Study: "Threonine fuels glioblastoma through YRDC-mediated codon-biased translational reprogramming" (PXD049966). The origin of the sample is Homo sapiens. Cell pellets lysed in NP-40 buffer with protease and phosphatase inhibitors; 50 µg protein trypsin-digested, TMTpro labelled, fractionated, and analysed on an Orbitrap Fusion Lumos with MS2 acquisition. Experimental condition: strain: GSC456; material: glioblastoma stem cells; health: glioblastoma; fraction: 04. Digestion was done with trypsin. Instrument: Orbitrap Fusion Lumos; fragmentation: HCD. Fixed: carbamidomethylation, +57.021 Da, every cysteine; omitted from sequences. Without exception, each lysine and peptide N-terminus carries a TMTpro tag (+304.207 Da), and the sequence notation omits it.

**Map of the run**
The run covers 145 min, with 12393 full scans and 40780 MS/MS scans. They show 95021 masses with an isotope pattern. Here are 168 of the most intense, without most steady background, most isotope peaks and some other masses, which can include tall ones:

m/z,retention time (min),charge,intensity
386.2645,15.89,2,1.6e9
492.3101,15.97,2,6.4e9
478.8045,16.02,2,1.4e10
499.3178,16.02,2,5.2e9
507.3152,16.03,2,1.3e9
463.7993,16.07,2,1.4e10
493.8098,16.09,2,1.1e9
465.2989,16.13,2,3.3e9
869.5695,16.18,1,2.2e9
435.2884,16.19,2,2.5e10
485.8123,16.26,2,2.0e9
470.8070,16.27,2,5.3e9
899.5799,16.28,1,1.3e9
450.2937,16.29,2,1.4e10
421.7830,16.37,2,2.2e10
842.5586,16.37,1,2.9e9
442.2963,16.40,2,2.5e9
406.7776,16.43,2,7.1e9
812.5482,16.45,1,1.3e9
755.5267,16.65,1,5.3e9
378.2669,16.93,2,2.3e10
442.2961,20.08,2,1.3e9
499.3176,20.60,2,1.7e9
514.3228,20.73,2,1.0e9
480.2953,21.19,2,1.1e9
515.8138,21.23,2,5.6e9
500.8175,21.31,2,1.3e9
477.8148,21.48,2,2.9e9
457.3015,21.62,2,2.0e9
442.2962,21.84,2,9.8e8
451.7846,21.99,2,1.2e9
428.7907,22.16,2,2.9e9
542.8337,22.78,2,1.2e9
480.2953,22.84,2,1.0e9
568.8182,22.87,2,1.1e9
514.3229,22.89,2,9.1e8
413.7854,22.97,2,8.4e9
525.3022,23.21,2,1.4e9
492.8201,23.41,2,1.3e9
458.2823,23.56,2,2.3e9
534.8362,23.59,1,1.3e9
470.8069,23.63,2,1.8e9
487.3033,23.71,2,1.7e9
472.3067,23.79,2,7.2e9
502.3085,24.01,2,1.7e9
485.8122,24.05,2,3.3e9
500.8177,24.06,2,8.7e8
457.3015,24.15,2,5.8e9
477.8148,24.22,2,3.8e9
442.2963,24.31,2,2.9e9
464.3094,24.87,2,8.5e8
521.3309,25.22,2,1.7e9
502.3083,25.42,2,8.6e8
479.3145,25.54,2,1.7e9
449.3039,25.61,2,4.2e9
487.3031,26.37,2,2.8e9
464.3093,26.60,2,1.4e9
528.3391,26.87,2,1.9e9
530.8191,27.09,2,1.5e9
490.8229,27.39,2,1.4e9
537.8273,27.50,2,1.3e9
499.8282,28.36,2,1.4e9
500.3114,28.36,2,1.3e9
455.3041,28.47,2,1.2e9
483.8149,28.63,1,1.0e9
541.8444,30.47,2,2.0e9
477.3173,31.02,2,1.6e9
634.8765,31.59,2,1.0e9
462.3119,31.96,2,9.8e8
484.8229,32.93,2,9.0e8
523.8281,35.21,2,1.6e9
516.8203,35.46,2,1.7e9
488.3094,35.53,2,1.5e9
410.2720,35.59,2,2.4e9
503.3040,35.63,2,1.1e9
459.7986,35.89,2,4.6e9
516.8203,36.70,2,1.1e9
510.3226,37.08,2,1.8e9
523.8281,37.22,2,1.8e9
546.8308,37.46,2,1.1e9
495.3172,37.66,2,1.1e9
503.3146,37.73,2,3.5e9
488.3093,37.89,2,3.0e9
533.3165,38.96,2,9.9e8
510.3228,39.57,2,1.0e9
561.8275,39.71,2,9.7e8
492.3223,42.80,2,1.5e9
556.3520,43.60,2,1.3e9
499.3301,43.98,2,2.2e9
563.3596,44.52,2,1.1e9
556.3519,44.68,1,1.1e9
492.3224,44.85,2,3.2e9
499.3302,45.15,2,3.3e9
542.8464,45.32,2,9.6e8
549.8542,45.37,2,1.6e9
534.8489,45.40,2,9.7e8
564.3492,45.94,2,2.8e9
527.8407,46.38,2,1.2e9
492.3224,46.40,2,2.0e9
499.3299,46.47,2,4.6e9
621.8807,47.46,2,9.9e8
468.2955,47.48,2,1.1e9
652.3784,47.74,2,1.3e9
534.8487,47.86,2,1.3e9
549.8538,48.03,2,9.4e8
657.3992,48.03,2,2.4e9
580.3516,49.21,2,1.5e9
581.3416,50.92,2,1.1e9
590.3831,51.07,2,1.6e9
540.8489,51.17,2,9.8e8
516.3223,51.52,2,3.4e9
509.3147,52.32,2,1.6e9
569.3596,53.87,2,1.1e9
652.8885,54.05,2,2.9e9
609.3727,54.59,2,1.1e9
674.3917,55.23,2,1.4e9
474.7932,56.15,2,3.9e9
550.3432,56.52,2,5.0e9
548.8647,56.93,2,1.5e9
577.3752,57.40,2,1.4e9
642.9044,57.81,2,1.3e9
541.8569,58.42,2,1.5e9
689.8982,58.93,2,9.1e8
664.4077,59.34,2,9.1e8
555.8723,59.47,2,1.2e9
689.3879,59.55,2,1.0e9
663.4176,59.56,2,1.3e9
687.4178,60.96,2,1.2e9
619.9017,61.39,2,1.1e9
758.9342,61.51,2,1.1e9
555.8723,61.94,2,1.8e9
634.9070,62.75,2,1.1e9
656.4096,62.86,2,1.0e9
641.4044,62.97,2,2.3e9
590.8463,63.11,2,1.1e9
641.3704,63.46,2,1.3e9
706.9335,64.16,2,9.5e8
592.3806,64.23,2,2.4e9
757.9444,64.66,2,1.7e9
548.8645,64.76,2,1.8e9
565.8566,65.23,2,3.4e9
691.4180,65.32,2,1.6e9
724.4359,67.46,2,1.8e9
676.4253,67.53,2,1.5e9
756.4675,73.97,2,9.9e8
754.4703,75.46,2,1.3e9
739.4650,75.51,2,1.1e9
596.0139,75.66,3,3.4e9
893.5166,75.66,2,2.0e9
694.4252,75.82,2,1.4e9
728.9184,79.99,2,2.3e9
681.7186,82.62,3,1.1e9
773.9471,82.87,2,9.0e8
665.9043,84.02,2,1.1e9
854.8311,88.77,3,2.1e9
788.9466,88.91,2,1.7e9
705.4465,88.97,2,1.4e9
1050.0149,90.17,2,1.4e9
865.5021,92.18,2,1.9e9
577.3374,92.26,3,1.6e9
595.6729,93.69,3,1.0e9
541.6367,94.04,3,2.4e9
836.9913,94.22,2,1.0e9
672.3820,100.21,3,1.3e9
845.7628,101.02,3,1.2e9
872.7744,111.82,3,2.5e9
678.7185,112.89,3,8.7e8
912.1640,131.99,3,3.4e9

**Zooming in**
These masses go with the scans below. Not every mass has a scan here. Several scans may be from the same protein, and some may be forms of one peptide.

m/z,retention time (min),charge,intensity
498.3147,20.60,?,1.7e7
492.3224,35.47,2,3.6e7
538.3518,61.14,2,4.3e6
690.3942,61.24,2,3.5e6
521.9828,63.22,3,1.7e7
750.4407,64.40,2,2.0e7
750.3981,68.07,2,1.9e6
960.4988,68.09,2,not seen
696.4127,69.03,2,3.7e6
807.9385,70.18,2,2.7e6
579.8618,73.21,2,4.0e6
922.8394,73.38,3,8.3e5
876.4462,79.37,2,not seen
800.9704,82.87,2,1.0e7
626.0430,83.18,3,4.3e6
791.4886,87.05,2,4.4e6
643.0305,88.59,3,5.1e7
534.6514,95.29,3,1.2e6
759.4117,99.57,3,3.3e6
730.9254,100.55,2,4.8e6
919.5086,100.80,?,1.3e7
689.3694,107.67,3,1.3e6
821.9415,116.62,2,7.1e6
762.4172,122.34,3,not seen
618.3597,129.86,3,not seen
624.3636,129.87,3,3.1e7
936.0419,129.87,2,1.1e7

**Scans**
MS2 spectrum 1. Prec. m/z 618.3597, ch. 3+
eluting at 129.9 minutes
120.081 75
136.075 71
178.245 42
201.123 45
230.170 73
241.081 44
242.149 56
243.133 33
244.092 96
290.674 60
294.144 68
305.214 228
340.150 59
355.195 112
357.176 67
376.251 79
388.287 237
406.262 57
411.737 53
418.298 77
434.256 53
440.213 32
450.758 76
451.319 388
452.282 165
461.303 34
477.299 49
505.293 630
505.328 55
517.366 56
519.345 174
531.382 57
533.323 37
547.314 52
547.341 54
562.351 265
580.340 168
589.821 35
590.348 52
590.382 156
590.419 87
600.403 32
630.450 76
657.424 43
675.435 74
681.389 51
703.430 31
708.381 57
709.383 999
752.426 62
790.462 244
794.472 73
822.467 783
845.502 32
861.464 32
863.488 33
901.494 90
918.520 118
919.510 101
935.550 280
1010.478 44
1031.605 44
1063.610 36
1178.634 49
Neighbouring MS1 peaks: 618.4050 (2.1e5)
Plausible peptides:
1. FQELLQDLE(-18.01)K - 90%
Source protein: Large ribosomal subunit protein mL64 (GADD45GIP1, Q8TAE8)
Marked peaks: y1 451.319 | y2 562.351 | y3 675.435 | y4 790.462 | y5 918.520 | y6 1031.605 | b1 452.282 | b2 580.340 | b3 709.383 | b4 822.467 | b5 935.550 | b6 1063.610 | b7 1178.634 | y3-H2O 657.424 | y5-NH3 901.494 | y5-H2O^2 450.758 | a3 681.389 | a4 794.472 | int LQ 242.149 | int EL 243.133 | int QD 244.092 | int DLE(-18.01) 340.150 | int LQD 357.176 | immonium F 120.081 | cleaved tag 305.214

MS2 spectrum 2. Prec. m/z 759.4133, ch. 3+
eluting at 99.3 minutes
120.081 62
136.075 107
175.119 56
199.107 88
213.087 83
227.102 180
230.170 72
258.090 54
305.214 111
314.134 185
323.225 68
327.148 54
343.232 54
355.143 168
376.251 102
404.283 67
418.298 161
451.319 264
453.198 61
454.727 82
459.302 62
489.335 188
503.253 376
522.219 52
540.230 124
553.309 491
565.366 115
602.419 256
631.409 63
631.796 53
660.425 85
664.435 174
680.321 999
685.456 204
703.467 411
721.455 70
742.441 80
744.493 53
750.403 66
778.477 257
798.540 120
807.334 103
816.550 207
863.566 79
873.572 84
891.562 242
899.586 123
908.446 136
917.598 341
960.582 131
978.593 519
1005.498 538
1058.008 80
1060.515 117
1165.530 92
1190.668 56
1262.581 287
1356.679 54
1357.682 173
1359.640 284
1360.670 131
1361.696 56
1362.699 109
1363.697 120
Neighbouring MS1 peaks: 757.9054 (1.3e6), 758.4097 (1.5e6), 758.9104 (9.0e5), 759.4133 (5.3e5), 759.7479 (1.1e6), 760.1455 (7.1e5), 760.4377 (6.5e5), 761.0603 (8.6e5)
Plausible peptides:
1. ALLTITPPCPPEEPPPSR - 99%
Source protein: Rho guanine nucleotide exchange factor 40 (ARHGEF40, Q8TER5)
Marked peaks: y1 175.119 | y5 553.309 | y8 908.446 | y8^2 454.727 | y9 1005.498 | y9^2 503.253 | y10 1165.530 | y11 1262.581 | y11^2 631.796 | y12 1359.640 | y12^2 680.321 | b1 376.251 | b2 489.335 | b3 602.419 | b4 703.467 | b5 816.550 | b6 917.598 | b4-H2O 685.456 | b5-H2O 798.540 | b6-H2O 899.586 | int TP 199.107 | int PE 227.102 | int PC 258.090 | int PPC 355.143 | int PPEE 453.198 | cleaved tag 305.214

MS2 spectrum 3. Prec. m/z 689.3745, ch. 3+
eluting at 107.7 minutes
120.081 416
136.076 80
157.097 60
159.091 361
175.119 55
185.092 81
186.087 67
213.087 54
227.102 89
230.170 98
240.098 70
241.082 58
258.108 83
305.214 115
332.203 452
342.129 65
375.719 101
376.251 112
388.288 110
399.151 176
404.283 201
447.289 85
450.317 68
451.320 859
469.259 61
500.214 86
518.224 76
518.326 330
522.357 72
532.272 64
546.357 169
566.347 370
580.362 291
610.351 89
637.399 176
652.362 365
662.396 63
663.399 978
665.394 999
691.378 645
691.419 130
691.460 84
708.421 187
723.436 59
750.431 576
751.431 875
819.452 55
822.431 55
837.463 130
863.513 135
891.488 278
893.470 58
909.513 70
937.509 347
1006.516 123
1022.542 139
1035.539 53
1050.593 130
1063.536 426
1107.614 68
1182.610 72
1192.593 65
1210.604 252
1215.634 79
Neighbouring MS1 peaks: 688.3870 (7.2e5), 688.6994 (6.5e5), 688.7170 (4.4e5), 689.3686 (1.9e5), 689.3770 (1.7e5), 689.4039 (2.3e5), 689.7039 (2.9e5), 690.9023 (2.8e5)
Plausible peptides: none found

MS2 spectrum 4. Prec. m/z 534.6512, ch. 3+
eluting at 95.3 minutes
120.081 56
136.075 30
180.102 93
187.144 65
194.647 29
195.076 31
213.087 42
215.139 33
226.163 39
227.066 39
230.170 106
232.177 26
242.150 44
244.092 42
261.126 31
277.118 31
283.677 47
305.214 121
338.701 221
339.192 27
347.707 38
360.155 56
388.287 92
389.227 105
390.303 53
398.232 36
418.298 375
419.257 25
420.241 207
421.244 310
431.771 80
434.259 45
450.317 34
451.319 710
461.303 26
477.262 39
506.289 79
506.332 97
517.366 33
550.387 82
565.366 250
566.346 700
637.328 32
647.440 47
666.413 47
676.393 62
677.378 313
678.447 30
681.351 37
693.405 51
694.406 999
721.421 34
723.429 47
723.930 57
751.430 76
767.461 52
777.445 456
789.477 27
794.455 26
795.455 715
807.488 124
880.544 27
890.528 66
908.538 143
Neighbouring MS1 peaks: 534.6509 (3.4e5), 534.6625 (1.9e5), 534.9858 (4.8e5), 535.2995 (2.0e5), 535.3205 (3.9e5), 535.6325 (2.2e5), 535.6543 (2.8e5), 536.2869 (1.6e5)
Plausible peptides:
1. IFETLQDK - 99%
Source protein: Tuftelin-interacting protein 11 (TFIP11, Q9UBB9)
Marked peaks: y1 451.319 | y1^2 226.163 | y2 566.346 | y2^2 283.677 | y3^2 347.707 | y4 807.488 | b1 418.298 | b2 565.366 | b3 694.406 | b4 795.455 | b5 908.538 | y3-NH3 677.378 | y3-H2O^2 338.701 | y3-NH3^2 339.192 | y4-H2O 789.477 | b3-H2O 676.393 | b4-H2O 777.445 | b5-H2O 890.528 | a1 390.303 | a3 666.413 | a4 767.461 | a5 880.544 | int TL-CO 187.144 | int TL 215.139 | int LQ 242.150 | int QD 244.092 | int FE 277.118 | immonium F 120.081 | cleaved tag 305.214

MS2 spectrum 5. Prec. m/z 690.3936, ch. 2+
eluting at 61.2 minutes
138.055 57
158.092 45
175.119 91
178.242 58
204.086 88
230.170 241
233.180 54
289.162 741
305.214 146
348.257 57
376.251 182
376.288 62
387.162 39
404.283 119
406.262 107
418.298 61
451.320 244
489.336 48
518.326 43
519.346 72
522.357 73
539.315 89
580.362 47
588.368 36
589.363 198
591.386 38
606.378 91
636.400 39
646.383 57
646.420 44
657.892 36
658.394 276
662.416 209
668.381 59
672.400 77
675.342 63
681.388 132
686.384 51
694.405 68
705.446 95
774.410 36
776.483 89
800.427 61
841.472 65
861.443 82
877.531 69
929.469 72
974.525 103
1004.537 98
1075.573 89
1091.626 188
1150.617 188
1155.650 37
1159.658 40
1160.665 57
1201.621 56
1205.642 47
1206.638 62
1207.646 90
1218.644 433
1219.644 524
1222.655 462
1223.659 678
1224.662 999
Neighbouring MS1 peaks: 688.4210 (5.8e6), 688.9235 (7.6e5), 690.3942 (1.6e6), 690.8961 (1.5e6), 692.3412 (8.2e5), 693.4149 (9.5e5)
Plausible peptides:
1. TISVATVDGGR - 99%
Source protein: Low-density lipoprotein receptor-related protein 8 (LRP8, Q14114)
Marked peaks: y1 175.119 | y3 289.162 | y7 675.342 | y8 774.410 | y9 861.443 | y10 974.525 | b1 406.262 | b2 519.346 | b3 606.378 | b4 705.446 | b5 776.483 | b6 877.531 | b8 1091.626 | y1-NH3 158.092 | y4-NH3 387.162 | b3-H2O 588.368 | p-H2O^2 681.388 | cleaved tag 305.214

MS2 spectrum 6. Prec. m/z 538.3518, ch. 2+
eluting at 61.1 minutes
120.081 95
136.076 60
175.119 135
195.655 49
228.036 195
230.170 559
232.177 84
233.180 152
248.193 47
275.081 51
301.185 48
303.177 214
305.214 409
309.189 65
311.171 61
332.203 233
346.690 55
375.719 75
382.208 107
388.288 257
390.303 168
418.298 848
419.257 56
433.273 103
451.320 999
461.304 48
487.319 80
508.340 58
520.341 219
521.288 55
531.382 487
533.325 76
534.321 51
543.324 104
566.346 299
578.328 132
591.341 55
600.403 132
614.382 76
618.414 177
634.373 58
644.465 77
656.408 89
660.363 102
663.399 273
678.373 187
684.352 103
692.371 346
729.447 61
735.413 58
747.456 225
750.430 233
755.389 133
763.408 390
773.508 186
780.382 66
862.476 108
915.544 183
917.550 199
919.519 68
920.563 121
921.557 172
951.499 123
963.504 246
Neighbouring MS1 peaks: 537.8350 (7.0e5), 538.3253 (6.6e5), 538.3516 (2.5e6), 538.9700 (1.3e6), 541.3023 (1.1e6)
Plausible peptides: unidentified

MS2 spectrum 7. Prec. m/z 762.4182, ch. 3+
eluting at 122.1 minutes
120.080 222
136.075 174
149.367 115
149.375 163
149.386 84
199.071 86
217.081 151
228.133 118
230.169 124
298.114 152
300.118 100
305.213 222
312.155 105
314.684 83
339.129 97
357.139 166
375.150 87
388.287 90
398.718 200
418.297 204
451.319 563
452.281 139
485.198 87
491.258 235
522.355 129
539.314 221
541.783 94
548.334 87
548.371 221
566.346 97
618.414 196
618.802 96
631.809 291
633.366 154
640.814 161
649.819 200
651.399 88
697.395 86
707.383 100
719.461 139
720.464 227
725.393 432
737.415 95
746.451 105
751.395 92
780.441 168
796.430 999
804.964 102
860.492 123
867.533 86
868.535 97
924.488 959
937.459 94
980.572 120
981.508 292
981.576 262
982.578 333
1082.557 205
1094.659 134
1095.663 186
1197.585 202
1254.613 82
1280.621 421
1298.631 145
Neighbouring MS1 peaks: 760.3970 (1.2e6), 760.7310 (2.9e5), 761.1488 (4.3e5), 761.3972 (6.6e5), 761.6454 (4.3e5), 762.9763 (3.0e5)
Plausible peptides:
1. AWALNLNGFDVEEAK - 90%
Source protein: Cell division cycle protein 20 homolog (CDC20, Q12834)
Marked peaks: y1 451.319 | y2 522.355 | y3 651.399 | y4 780.441 | b3 633.366 | b4 746.451 | b5 860.492 | immonium F 120.080 | cleaved tag 305.213

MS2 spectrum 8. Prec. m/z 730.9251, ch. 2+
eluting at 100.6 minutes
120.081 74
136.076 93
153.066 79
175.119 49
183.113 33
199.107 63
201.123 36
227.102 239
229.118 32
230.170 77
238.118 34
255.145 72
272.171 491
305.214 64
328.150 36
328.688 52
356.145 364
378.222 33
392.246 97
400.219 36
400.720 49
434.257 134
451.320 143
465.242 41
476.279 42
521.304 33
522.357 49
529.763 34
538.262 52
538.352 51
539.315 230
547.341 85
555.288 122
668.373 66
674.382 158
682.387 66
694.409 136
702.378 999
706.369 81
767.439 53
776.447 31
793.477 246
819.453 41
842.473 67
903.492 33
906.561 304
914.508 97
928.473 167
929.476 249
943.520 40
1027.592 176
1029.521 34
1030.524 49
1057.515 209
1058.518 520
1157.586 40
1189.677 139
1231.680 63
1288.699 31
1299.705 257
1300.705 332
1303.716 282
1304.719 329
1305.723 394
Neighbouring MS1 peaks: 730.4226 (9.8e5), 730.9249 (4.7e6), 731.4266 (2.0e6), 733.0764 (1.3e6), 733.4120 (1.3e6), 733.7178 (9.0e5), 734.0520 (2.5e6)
Plausible peptides:
1. ELFVLPGEPR - 99%
Source protein: Low-density lipoprotein receptor-related protein 8 (LRP8, Q14114)
Marked peaks: y1 175.119 | y2 272.171 | y5 555.288 | y6 668.373 | y7 767.439 | y8 914.508 | y9 1027.592 | b1 434.257 | b2 547.341 | b3 694.409 | b4 793.477 | b5 906.561 | b8 1189.677 | y2-NH3 255.145 | y5-NH3 538.262 | immonium F 120.081 | cleaved tag 305.214

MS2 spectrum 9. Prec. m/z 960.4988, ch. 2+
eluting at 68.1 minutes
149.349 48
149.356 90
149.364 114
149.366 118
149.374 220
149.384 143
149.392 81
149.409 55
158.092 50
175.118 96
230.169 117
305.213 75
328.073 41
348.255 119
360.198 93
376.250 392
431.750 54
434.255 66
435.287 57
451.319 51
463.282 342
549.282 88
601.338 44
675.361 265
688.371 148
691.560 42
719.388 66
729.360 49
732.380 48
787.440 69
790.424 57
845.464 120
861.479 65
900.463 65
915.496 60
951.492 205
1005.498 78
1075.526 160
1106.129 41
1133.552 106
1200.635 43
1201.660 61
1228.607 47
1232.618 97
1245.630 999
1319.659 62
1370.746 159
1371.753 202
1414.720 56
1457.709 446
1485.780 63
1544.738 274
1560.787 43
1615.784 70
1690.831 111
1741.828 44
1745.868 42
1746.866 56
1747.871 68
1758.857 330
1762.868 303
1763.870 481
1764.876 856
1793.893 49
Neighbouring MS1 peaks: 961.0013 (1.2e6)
Plausible peptides:
1. ASPDGLCQVSLQQGR - 99%
Source protein: Laminin subunit alpha-5 (LAMA5, O15230)
Marked peaks: y1 175.118 | y3 360.198 | y5 601.338 | y6 688.371 | y7 787.440 | y8 915.496 | y9 1075.526 | y11 1245.630 | y13 1457.709 | y13^2 729.360 | y14 1544.738 | b1 376.250 | b2 463.282 | b4 675.361 | b5 732.380 | b6 845.464 | b7 1005.498 | b8 1133.552 | b9 1232.618 | b10 1319.659 | b12 1560.787 | b14 1745.868 | y1-NH3 158.092 | y11-NH3 1228.607 | b11-H2O 1414.720 | a1 348.255 | a2 435.287 | p-H2O^2 951.492 | cleaved tag 305.213 | b14 isotope 1746.866 | b14 2nd isotope 1747.871

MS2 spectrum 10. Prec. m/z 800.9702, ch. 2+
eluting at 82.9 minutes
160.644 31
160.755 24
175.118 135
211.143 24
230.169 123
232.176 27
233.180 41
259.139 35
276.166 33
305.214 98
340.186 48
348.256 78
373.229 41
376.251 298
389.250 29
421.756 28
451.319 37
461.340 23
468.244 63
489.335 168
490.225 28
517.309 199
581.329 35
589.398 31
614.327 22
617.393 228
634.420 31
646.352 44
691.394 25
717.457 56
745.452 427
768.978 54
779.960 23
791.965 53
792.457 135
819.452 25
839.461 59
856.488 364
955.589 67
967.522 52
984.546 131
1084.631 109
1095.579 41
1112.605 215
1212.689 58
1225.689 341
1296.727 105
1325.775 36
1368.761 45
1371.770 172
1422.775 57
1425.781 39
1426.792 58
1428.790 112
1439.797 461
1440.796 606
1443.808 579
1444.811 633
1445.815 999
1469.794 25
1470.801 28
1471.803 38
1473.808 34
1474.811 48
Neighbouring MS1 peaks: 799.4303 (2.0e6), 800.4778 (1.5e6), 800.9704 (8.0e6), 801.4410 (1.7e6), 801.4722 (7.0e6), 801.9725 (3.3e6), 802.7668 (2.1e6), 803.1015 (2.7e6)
Plausible peptides:
1. ALQQPLEQLTR - 99%
Source protein: Rho guanine nucleotide exchange factor 40 (ARHGEF40, Q8TER5)
Marked peaks: y1 175.118 | y2 276.166 | y3 389.250 | y4 517.309 | y5 646.352 | y7 856.488 | y8 984.546 | y9 1112.605 | y10 1225.689 | b1 376.251 | b2 489.335 | b3 617.393 | b4 745.452 | b6 955.589 | b7 1084.631 | b8 1212.689 | b9 1325.775 | y2-NH3 259.139 | y7-NH3 839.461 | y8-NH3 967.522 | y9-NH3 1095.579 | a1 348.256 | a2 461.340 | a3 589.398 | a4 717.457 | p-H2O^2 791.965 | p-NH3^2 792.457 | int PL 211.143 | int PLE 340.186 | int QPLE 468.244 | int PLEQL 581.329 | cleaved tag 305.214

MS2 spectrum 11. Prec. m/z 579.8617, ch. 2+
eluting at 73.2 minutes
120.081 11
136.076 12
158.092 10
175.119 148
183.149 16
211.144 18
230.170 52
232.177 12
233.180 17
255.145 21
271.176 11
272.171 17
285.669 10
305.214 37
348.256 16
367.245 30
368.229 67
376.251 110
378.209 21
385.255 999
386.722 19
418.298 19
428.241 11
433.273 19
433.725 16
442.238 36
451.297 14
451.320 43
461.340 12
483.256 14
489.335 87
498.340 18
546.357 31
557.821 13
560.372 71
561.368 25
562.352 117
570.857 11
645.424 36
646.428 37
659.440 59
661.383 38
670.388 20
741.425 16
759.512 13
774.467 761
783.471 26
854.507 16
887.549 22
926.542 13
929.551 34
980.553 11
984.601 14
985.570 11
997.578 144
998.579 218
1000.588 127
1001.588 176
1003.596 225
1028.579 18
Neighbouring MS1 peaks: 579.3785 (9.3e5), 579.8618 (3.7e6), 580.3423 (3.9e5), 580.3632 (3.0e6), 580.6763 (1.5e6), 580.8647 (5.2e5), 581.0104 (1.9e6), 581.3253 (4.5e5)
Plausible peptides:
1. AIAVDPLR - 90%
2. AIAVDPIR - 5%
I/L variants: identical fragment masses.
Source protein: Low-density lipoprotein receptor-related protein 8 (LRP8, Q14114) (or a close relative)
Marked peaks for the first candidate: y1 175.119 | y3 385.255 | y6 670.388 | y7 783.471 | b1 376.251 | b2 489.335 | b3 560.372 | b4 659.440 | b5 774.467 | b7 984.601 | y1-NH3 158.092 | y2-NH3 271.176 | y3-H2O 367.245 | y3-NH3 368.229 | y4-NH3 483.256 | a1 348.256 | a2 461.340 | p-H2O^2 570.857 | int PL-CO 183.149 | int PL 211.144 | cleaved tag 305.214

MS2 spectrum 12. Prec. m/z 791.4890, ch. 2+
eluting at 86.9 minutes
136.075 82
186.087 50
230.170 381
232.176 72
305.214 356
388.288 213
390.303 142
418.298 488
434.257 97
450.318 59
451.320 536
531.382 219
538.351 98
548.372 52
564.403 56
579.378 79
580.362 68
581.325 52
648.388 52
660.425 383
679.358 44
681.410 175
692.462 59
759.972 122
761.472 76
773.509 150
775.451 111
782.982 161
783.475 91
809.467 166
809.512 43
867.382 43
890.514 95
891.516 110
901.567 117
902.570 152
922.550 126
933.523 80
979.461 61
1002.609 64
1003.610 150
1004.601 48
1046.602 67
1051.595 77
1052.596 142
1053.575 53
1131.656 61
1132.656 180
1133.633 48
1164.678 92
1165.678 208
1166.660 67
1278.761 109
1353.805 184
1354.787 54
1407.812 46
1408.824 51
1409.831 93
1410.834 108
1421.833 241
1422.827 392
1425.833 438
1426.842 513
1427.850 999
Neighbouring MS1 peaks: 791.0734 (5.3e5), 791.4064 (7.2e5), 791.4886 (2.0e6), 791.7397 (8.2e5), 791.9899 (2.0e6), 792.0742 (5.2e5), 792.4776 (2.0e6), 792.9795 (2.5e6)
Plausible peptides:
1. LLEIQTEK - 99%
Source protein: Centromere protein H (CENPH, Q9H3R5)
Marked peaks: y1 451.320 | y2 580.362 | y3 681.410 | y4 809.467 | y5 922.550 | y6 1051.595 | y7 1164.678 | b1 418.298 | b2 531.382 | b3 660.425 | b4 773.509 | b5 901.567 | b6 1002.609 | b7 1131.656 | a1 390.303 | p-NH3^2 782.982 | cleaved tag 305.214
Probable co-eluting peptide: LLEDSALSK [z=2] - y2 538.351 | b4 775.451 | b6 933.523 | b7 1046.602 | y7 1053.575 | b8 1133.633 | y8 1166.660

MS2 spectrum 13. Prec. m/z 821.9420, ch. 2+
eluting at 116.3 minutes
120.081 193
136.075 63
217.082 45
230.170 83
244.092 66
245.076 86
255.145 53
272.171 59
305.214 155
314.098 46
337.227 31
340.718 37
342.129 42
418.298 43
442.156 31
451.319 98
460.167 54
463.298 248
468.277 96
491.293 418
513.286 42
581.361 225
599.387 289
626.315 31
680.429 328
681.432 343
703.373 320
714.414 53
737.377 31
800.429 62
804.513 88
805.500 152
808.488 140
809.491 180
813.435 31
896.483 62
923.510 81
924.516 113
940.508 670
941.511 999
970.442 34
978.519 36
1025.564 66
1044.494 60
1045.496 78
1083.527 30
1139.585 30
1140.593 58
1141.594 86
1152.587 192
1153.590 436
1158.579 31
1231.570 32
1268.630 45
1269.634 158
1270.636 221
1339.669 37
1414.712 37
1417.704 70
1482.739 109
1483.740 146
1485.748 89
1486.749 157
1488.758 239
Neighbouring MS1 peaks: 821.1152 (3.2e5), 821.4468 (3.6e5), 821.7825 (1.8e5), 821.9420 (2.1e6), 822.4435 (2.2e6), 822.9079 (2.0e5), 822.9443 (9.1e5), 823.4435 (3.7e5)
Plausible peptides:
1. WPDPEDLLTPR - 99%
Source protein: Large ribosomal subunit protein mL64 (GADD45GIP1, Q8TAE8)
Marked peaks: y2 272.171 | y5 599.387 | y6 714.414 | y8 940.508 | y10 1152.587 | b1 491.293 | b3 703.373 | b4 800.429 | b6 1044.494 | y2-NH3 255.145 | a1 463.298 | p-NH3^2 813.435 | int DPE 342.129 | cleaved tag 305.214 | b6 isotope 1045.496

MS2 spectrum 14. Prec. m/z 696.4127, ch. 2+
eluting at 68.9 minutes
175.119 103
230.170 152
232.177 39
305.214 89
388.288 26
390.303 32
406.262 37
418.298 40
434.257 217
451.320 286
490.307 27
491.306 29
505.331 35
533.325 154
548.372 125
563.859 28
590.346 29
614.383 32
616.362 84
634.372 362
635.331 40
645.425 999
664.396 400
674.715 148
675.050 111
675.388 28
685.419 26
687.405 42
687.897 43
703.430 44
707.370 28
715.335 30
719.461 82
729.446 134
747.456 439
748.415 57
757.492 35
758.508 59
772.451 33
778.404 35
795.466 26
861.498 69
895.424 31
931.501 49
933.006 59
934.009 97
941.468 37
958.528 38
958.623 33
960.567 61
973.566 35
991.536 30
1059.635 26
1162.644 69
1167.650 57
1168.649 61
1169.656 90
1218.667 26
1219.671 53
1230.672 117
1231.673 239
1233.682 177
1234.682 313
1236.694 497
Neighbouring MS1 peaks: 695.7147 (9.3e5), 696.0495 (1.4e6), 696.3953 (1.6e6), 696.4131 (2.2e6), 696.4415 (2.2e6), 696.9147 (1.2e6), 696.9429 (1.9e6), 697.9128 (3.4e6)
Plausible peptides:
1. NSELLVVSAR - 90%
Source protein: Nucleolar protein 14 (NOP14, P78316)
Marked peaks: y1 175.119 | y7 757.492 | y9 973.566 | b3 635.331 | b4 748.415 | b5 861.498 | b6 960.567 | b7 1059.635 | p-H2O^2 687.405 | p-NH3^2 687.897 | cleaved tag 305.214

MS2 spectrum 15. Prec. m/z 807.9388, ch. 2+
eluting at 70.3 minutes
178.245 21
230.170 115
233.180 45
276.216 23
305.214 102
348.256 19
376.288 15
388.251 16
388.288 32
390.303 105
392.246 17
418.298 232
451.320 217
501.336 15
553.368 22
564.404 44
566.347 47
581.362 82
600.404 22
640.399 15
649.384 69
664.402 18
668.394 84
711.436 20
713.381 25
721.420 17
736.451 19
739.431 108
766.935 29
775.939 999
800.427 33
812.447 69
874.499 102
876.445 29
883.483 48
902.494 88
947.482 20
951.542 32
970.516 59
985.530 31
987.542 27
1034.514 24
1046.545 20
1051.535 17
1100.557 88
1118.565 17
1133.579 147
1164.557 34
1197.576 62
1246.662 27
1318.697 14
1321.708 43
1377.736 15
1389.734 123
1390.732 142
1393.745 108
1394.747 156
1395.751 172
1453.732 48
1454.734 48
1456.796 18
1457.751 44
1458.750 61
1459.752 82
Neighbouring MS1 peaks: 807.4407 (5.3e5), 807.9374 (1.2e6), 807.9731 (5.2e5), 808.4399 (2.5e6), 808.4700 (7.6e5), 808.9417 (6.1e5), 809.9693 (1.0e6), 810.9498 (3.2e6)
Plausible peptides:
1. IYSAYM(+15.99)DK - 99%
Source protein: Low-density lipoprotein receptor-related protein 8 (LRP8, Q14114)
Marked peaks: y1 451.320 | y2 566.347 | y3 713.381 | y4 876.445 | y5 947.482 | y6 1034.514 | y7 1197.576 | b1 418.298 | b2 581.362 | b3 668.394 | b4 739.431 | b5 902.494 | b7 1164.557 | y3-CH4SO 649.384 | y4-CH4SO 812.447 | y5-CH4SO 883.483 | y6-CH4SO 970.516 | y7-CH4SO 1133.579 | b4-H2O 721.420 | b6-CH4SO 985.530 | b7-CH4SO 1100.557 | a1 390.303 | a2 553.368 | a3 640.399 | a4 711.436 | a5 874.499 | p-CH4SO^2 775.939 | cleaved tag 305.214

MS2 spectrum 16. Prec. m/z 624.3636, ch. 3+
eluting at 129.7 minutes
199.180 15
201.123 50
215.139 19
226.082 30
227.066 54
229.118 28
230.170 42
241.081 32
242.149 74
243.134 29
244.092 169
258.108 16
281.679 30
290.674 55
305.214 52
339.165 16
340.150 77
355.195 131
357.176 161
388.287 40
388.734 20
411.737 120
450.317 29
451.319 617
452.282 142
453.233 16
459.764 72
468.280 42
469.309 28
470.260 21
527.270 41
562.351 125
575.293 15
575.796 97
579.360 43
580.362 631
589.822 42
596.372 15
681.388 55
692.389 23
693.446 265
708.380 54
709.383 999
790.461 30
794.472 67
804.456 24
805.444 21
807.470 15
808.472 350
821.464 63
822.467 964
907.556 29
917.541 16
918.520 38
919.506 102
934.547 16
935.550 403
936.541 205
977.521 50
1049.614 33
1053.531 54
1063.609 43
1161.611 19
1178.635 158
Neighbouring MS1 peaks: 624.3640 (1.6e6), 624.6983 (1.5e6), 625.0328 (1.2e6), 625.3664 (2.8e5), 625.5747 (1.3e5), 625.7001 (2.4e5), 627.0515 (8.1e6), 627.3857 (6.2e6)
Against scan 1, the neutral mass is about 18.01 Da heavier. The peaks in common include that scan's b1, b3, b4, b5, b6, b7 and y1. Moved by the same mass: scan 1's y2 to 580.362, y3 to 693.446, y4 to 808.472, y6 to 1049.614.
Plausible peptides:
1. FQELLQDLEK - 99%
Source protein: Large ribosomal subunit protein mL64 (GADD45GIP1, Q8TAE8)
Marked peaks: y1 451.319 | y2 580.362 | y3 693.446 | y4 808.472 | y6 1049.614 | b1 452.282 | b3 709.383 | b4 822.467 | b5 935.550 | b6 1063.609 | b7 1178.635 | y2-H2O 562.351 | y2-H2O^2 281.679 | y4-H2O 790.461 | y5-NH3 919.506 | y5-H2O^2 459.764 | b4-H2O 804.456 | b4-NH3 805.444 | b5-H2O 917.541 | b5-NH3 918.520 | b7-NH3 1161.611 | a3 681.388 | a4 794.472 | a5 907.556 | int DL-CO 201.123 | int EL-CO 215.139 | int DL 229.118 | int LQ 242.149 | int EL 243.134 | int QD 244.092 | int QE 258.108 | int LQD 357.176 | int LLQD 470.260 | cleaved tag 305.214

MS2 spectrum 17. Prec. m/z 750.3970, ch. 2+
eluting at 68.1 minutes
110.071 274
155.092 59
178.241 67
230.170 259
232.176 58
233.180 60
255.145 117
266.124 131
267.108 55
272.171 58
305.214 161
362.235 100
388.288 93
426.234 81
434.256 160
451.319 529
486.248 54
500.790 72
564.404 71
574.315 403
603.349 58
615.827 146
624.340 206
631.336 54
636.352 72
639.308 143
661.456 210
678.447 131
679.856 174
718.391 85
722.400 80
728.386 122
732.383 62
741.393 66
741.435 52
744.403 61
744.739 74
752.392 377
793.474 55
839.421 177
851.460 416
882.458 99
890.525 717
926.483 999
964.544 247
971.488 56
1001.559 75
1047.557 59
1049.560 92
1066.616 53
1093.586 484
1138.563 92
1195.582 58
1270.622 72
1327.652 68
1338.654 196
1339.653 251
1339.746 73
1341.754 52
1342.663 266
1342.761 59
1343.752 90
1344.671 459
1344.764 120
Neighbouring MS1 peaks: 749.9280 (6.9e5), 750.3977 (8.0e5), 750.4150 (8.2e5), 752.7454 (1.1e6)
Plausible peptides:
1. GPDGPWGVGTPR - 99%
Source protein: Rho guanine nucleotide exchange factor 40 (ARHGEF40, Q8TER5)
Marked peaks: y2 272.171 | y9 926.483 | y11 1138.563 | b1 362.235 | b3 574.315 | b4 631.336 | b5 728.386 | b7 971.488 | y2-NH3 255.145 | p-H2O^2 741.393 | cleaved tag 305.214

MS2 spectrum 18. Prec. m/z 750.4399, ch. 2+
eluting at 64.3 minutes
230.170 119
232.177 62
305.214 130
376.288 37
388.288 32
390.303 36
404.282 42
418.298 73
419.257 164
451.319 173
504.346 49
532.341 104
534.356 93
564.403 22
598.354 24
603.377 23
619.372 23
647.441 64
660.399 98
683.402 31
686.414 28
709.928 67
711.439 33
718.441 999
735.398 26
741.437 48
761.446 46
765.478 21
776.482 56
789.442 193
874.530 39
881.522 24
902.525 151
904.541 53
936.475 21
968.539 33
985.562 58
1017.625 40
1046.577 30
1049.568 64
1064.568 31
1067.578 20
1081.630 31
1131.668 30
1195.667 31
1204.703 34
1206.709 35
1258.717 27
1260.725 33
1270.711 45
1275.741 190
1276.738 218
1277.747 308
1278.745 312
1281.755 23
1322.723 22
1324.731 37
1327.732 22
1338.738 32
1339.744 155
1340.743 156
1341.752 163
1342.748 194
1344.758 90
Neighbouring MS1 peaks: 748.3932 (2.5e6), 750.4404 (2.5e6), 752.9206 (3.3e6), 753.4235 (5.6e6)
Plausible peptides:
1. NLQM(+15.99)EIK - 55%
2. NLQEM(+15.99)IK - 5%
Two adjacent residues could be the other way round.
Source protein: Centromere protein H (CENPH, Q9H3R5), if the peptide is right
Marked peaks for the first candidate: y1 451.319 | y2 564.403 | y5 968.539 | y6 1081.630 | b1 419.257 | b2 532.341 | b3 660.399 | b5 936.475 | b6 1049.568 | y4-CH4SO 776.482 | y5-CH4SO 904.541 | y6-CH4SO 1017.625 | b6-CH4SO 985.562 | a2 504.346 | p-CH4SO^2 718.441 | p-H2O^2 741.437 | cleaved tag 305.214

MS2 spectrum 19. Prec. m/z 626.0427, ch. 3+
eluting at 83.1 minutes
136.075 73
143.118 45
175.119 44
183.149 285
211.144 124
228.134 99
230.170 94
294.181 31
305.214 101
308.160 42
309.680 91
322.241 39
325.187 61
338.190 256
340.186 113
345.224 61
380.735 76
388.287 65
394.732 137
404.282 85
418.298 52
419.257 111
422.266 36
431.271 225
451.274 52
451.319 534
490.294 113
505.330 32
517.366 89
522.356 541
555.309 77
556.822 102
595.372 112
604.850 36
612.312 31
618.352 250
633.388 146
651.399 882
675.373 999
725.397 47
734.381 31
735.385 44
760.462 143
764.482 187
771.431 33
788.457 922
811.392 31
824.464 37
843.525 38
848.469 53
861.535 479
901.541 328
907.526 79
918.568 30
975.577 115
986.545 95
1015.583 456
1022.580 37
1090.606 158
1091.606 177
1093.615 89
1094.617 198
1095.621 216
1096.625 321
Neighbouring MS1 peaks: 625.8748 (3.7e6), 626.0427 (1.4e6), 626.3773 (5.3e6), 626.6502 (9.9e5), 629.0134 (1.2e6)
Plausible peptides:
1. NAQGIINPIEAK - 99%
Source protein: Tuftelin-interacting protein 11 (TFIP11, Q9UBB9)
Marked peaks: y1 451.319 | y2 522.356 | y3 651.399 | y4 764.482 | y5 861.535 | y5^2 431.271 | y6 975.577 | b1 419.257 | b2 490.294 | b3 618.352 | b4 675.373 | b5 788.457 | b6 901.541 | b7 1015.583 | y2-NH3 505.330 | y3-H2O 633.388 | y5-H2O 843.525 | y5-H2O^2 422.266 | b5-NH3 771.431 | b8-H2O 1094.617 | a5 760.462 | int PI-CO 183.149 | int PI 211.144 | int IN 228.134 | int INP 325.187 | int PIE 340.186 | cleaved tag 305.214 | b8-H2O isotope 1095.621

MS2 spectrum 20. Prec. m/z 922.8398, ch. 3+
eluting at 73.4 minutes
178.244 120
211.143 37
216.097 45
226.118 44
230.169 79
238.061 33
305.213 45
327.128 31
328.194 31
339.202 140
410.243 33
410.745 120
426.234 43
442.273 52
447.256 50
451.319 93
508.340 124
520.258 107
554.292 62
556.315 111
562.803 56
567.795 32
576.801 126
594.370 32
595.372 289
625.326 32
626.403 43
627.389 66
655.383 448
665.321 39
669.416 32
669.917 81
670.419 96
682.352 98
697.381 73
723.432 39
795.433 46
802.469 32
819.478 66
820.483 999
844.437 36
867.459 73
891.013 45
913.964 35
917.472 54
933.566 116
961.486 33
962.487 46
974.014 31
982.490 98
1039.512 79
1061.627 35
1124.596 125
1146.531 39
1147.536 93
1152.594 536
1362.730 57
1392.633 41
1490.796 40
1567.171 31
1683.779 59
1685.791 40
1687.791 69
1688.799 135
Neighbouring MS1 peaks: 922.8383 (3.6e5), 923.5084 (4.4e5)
Plausible peptides:
1. HNVPDDGLPLQSQQLPQSGK - 99%
Source protein: Tuftelin-interacting protein 11 (TFIP11, Q9UBB9)
Marked peaks: y1 451.319 | y2 508.340 | y3 595.372 | y4 723.432 | y5 820.483 | y5^2 410.745 | y6 933.566 | y7 1061.627 | b1 442.273 | b2 556.315 | b3 655.383 | b3^2 328.194 | b5 867.459 | b6 982.490 | b7 1039.512 | b7^2 520.258 | b8 1152.594 | b8^2 576.801 | b9^2 625.326 | b10 1362.730 | b11 1490.796 | b14^2 917.472 | b15^2 974.014 | y5-H2O 802.469 | b8-H2O^2 567.795 | b13-H2O^2 844.437 | a3 627.389 | a8 1124.596 | int LP 211.143 | int QS 216.097 | int PQ 226.118 | int PLQ 339.202 | int PLQS 426.234 | int PLQSQ 554.292 | int PLQSQQ 682.352 | cleaved tag 305.213

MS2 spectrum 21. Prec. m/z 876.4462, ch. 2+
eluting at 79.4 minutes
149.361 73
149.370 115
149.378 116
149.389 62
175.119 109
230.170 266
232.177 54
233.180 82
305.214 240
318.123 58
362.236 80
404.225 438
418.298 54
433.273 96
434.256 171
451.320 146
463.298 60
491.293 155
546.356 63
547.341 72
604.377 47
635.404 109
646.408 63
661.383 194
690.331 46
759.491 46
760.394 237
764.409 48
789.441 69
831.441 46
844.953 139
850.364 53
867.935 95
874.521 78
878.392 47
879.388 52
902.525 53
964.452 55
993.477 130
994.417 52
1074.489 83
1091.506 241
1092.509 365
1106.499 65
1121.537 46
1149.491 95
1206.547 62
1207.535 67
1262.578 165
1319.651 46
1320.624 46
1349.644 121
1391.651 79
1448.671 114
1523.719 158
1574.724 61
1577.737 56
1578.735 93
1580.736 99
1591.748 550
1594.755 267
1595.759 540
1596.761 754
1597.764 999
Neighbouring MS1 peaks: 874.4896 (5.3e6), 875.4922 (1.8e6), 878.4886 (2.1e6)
Plausible peptides:
1. GALDQLCGAGGLCR - 90%
Source protein: Laminin subunit alpha-5 (LAMA5, O15230)
Marked peaks: y1 175.119 | y7 690.331 | y8 850.364 | y10 1091.506 | b1 362.236 | b2 433.273 | b3 546.356 | b4 661.383 | b5 789.441 | b6 902.525 | y2-NH3 318.123 | y10-NH3 1074.489 | p-NH3^2 867.935 | cleaved tag 305.214

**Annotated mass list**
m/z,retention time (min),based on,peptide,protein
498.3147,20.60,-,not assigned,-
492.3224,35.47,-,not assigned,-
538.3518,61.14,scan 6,not assigned,-
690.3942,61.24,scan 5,TISVATVDGGR,LRP8
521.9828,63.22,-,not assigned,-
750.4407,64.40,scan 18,NLQM(+15.99)EIK (uncertain),"CENPH, if the peptide is right"
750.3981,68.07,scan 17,GPDGPWGVGTPR,ARHGEF40
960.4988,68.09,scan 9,ASPDGLCQVSLQQGR,LAMA5
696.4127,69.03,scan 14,NSELLVVSAR,NOP14
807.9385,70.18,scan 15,IYSAYM(+15.99)DK,LRP8
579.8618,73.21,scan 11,AIAVDPLR,LRP8 (or a close relative)
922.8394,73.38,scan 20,HNVPDDGLPLQSQQLPQSGK,TFIP11
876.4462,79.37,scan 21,GALDQLCGAGGLCR,LAMA5
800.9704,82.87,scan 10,ALQQPLEQLTR,ARHGEF40
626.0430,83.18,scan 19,NAQGIINPIEAK,TFIP11
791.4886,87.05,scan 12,LLEIQTEK,CENPH
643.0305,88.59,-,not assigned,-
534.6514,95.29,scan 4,IFETLQDK,TFIP11
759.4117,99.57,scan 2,ALLTITPPCPPEEPPPSR,ARHGEF40
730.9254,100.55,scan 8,ELFVLPGEPR,LRP8
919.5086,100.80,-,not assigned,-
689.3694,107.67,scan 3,not assigned,-
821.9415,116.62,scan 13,WPDPEDLLTPR,GADD45GIP1
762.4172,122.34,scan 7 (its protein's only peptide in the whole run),AWALNLNGFDVEEAK,CDC20 (rests on one peptide)
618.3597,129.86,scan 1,FQELLQDLE(-18.01)K,GADD45GIP1
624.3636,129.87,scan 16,FQELLQDLEK,GADD45GIP1
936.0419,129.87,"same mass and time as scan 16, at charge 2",FQELLQDLEK,GADD45GIP1

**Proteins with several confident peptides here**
- Scans 1, 13 and 16: 2 peptides of Large ribosomal subunit protein mL64 (GADD45GIP1, Q8TAE8). These scans cover residues 39-49 and 175-184 of its 222 residues.
- Scans 2, 10 and 17: 3 peptides of Rho guanine nucleotide exchange factor 40 (ARHGEF40, Q8TER5). These scans cover residues 548-565, 1065-1076 and 1203-1213 of its 1519 residues.
- Scans 4, 19 and 20: 3 peptides of Tuftelin-interacting protein 11 (TFIP11, Q9UBB9). These scans cover residues 171-182, 289-308 and 403-410 of its 837 residues.
- Scans 5, 8, 11 and 15: 4 peptides of Low-density lipoprotein receptor-related protein 8 (LRP8, Q14114). These scans cover residues 474-481, 520-530, 544-551 and 922-931 of its 963 residues. 1 of the peptides could also come from a close relative.
- Scans 9 and 21: 2 peptides of Laminin subunit alpha-5 (LAMA5, O15230). These scans cover residues 638-651 and 3166-3180 of its 3695 residues.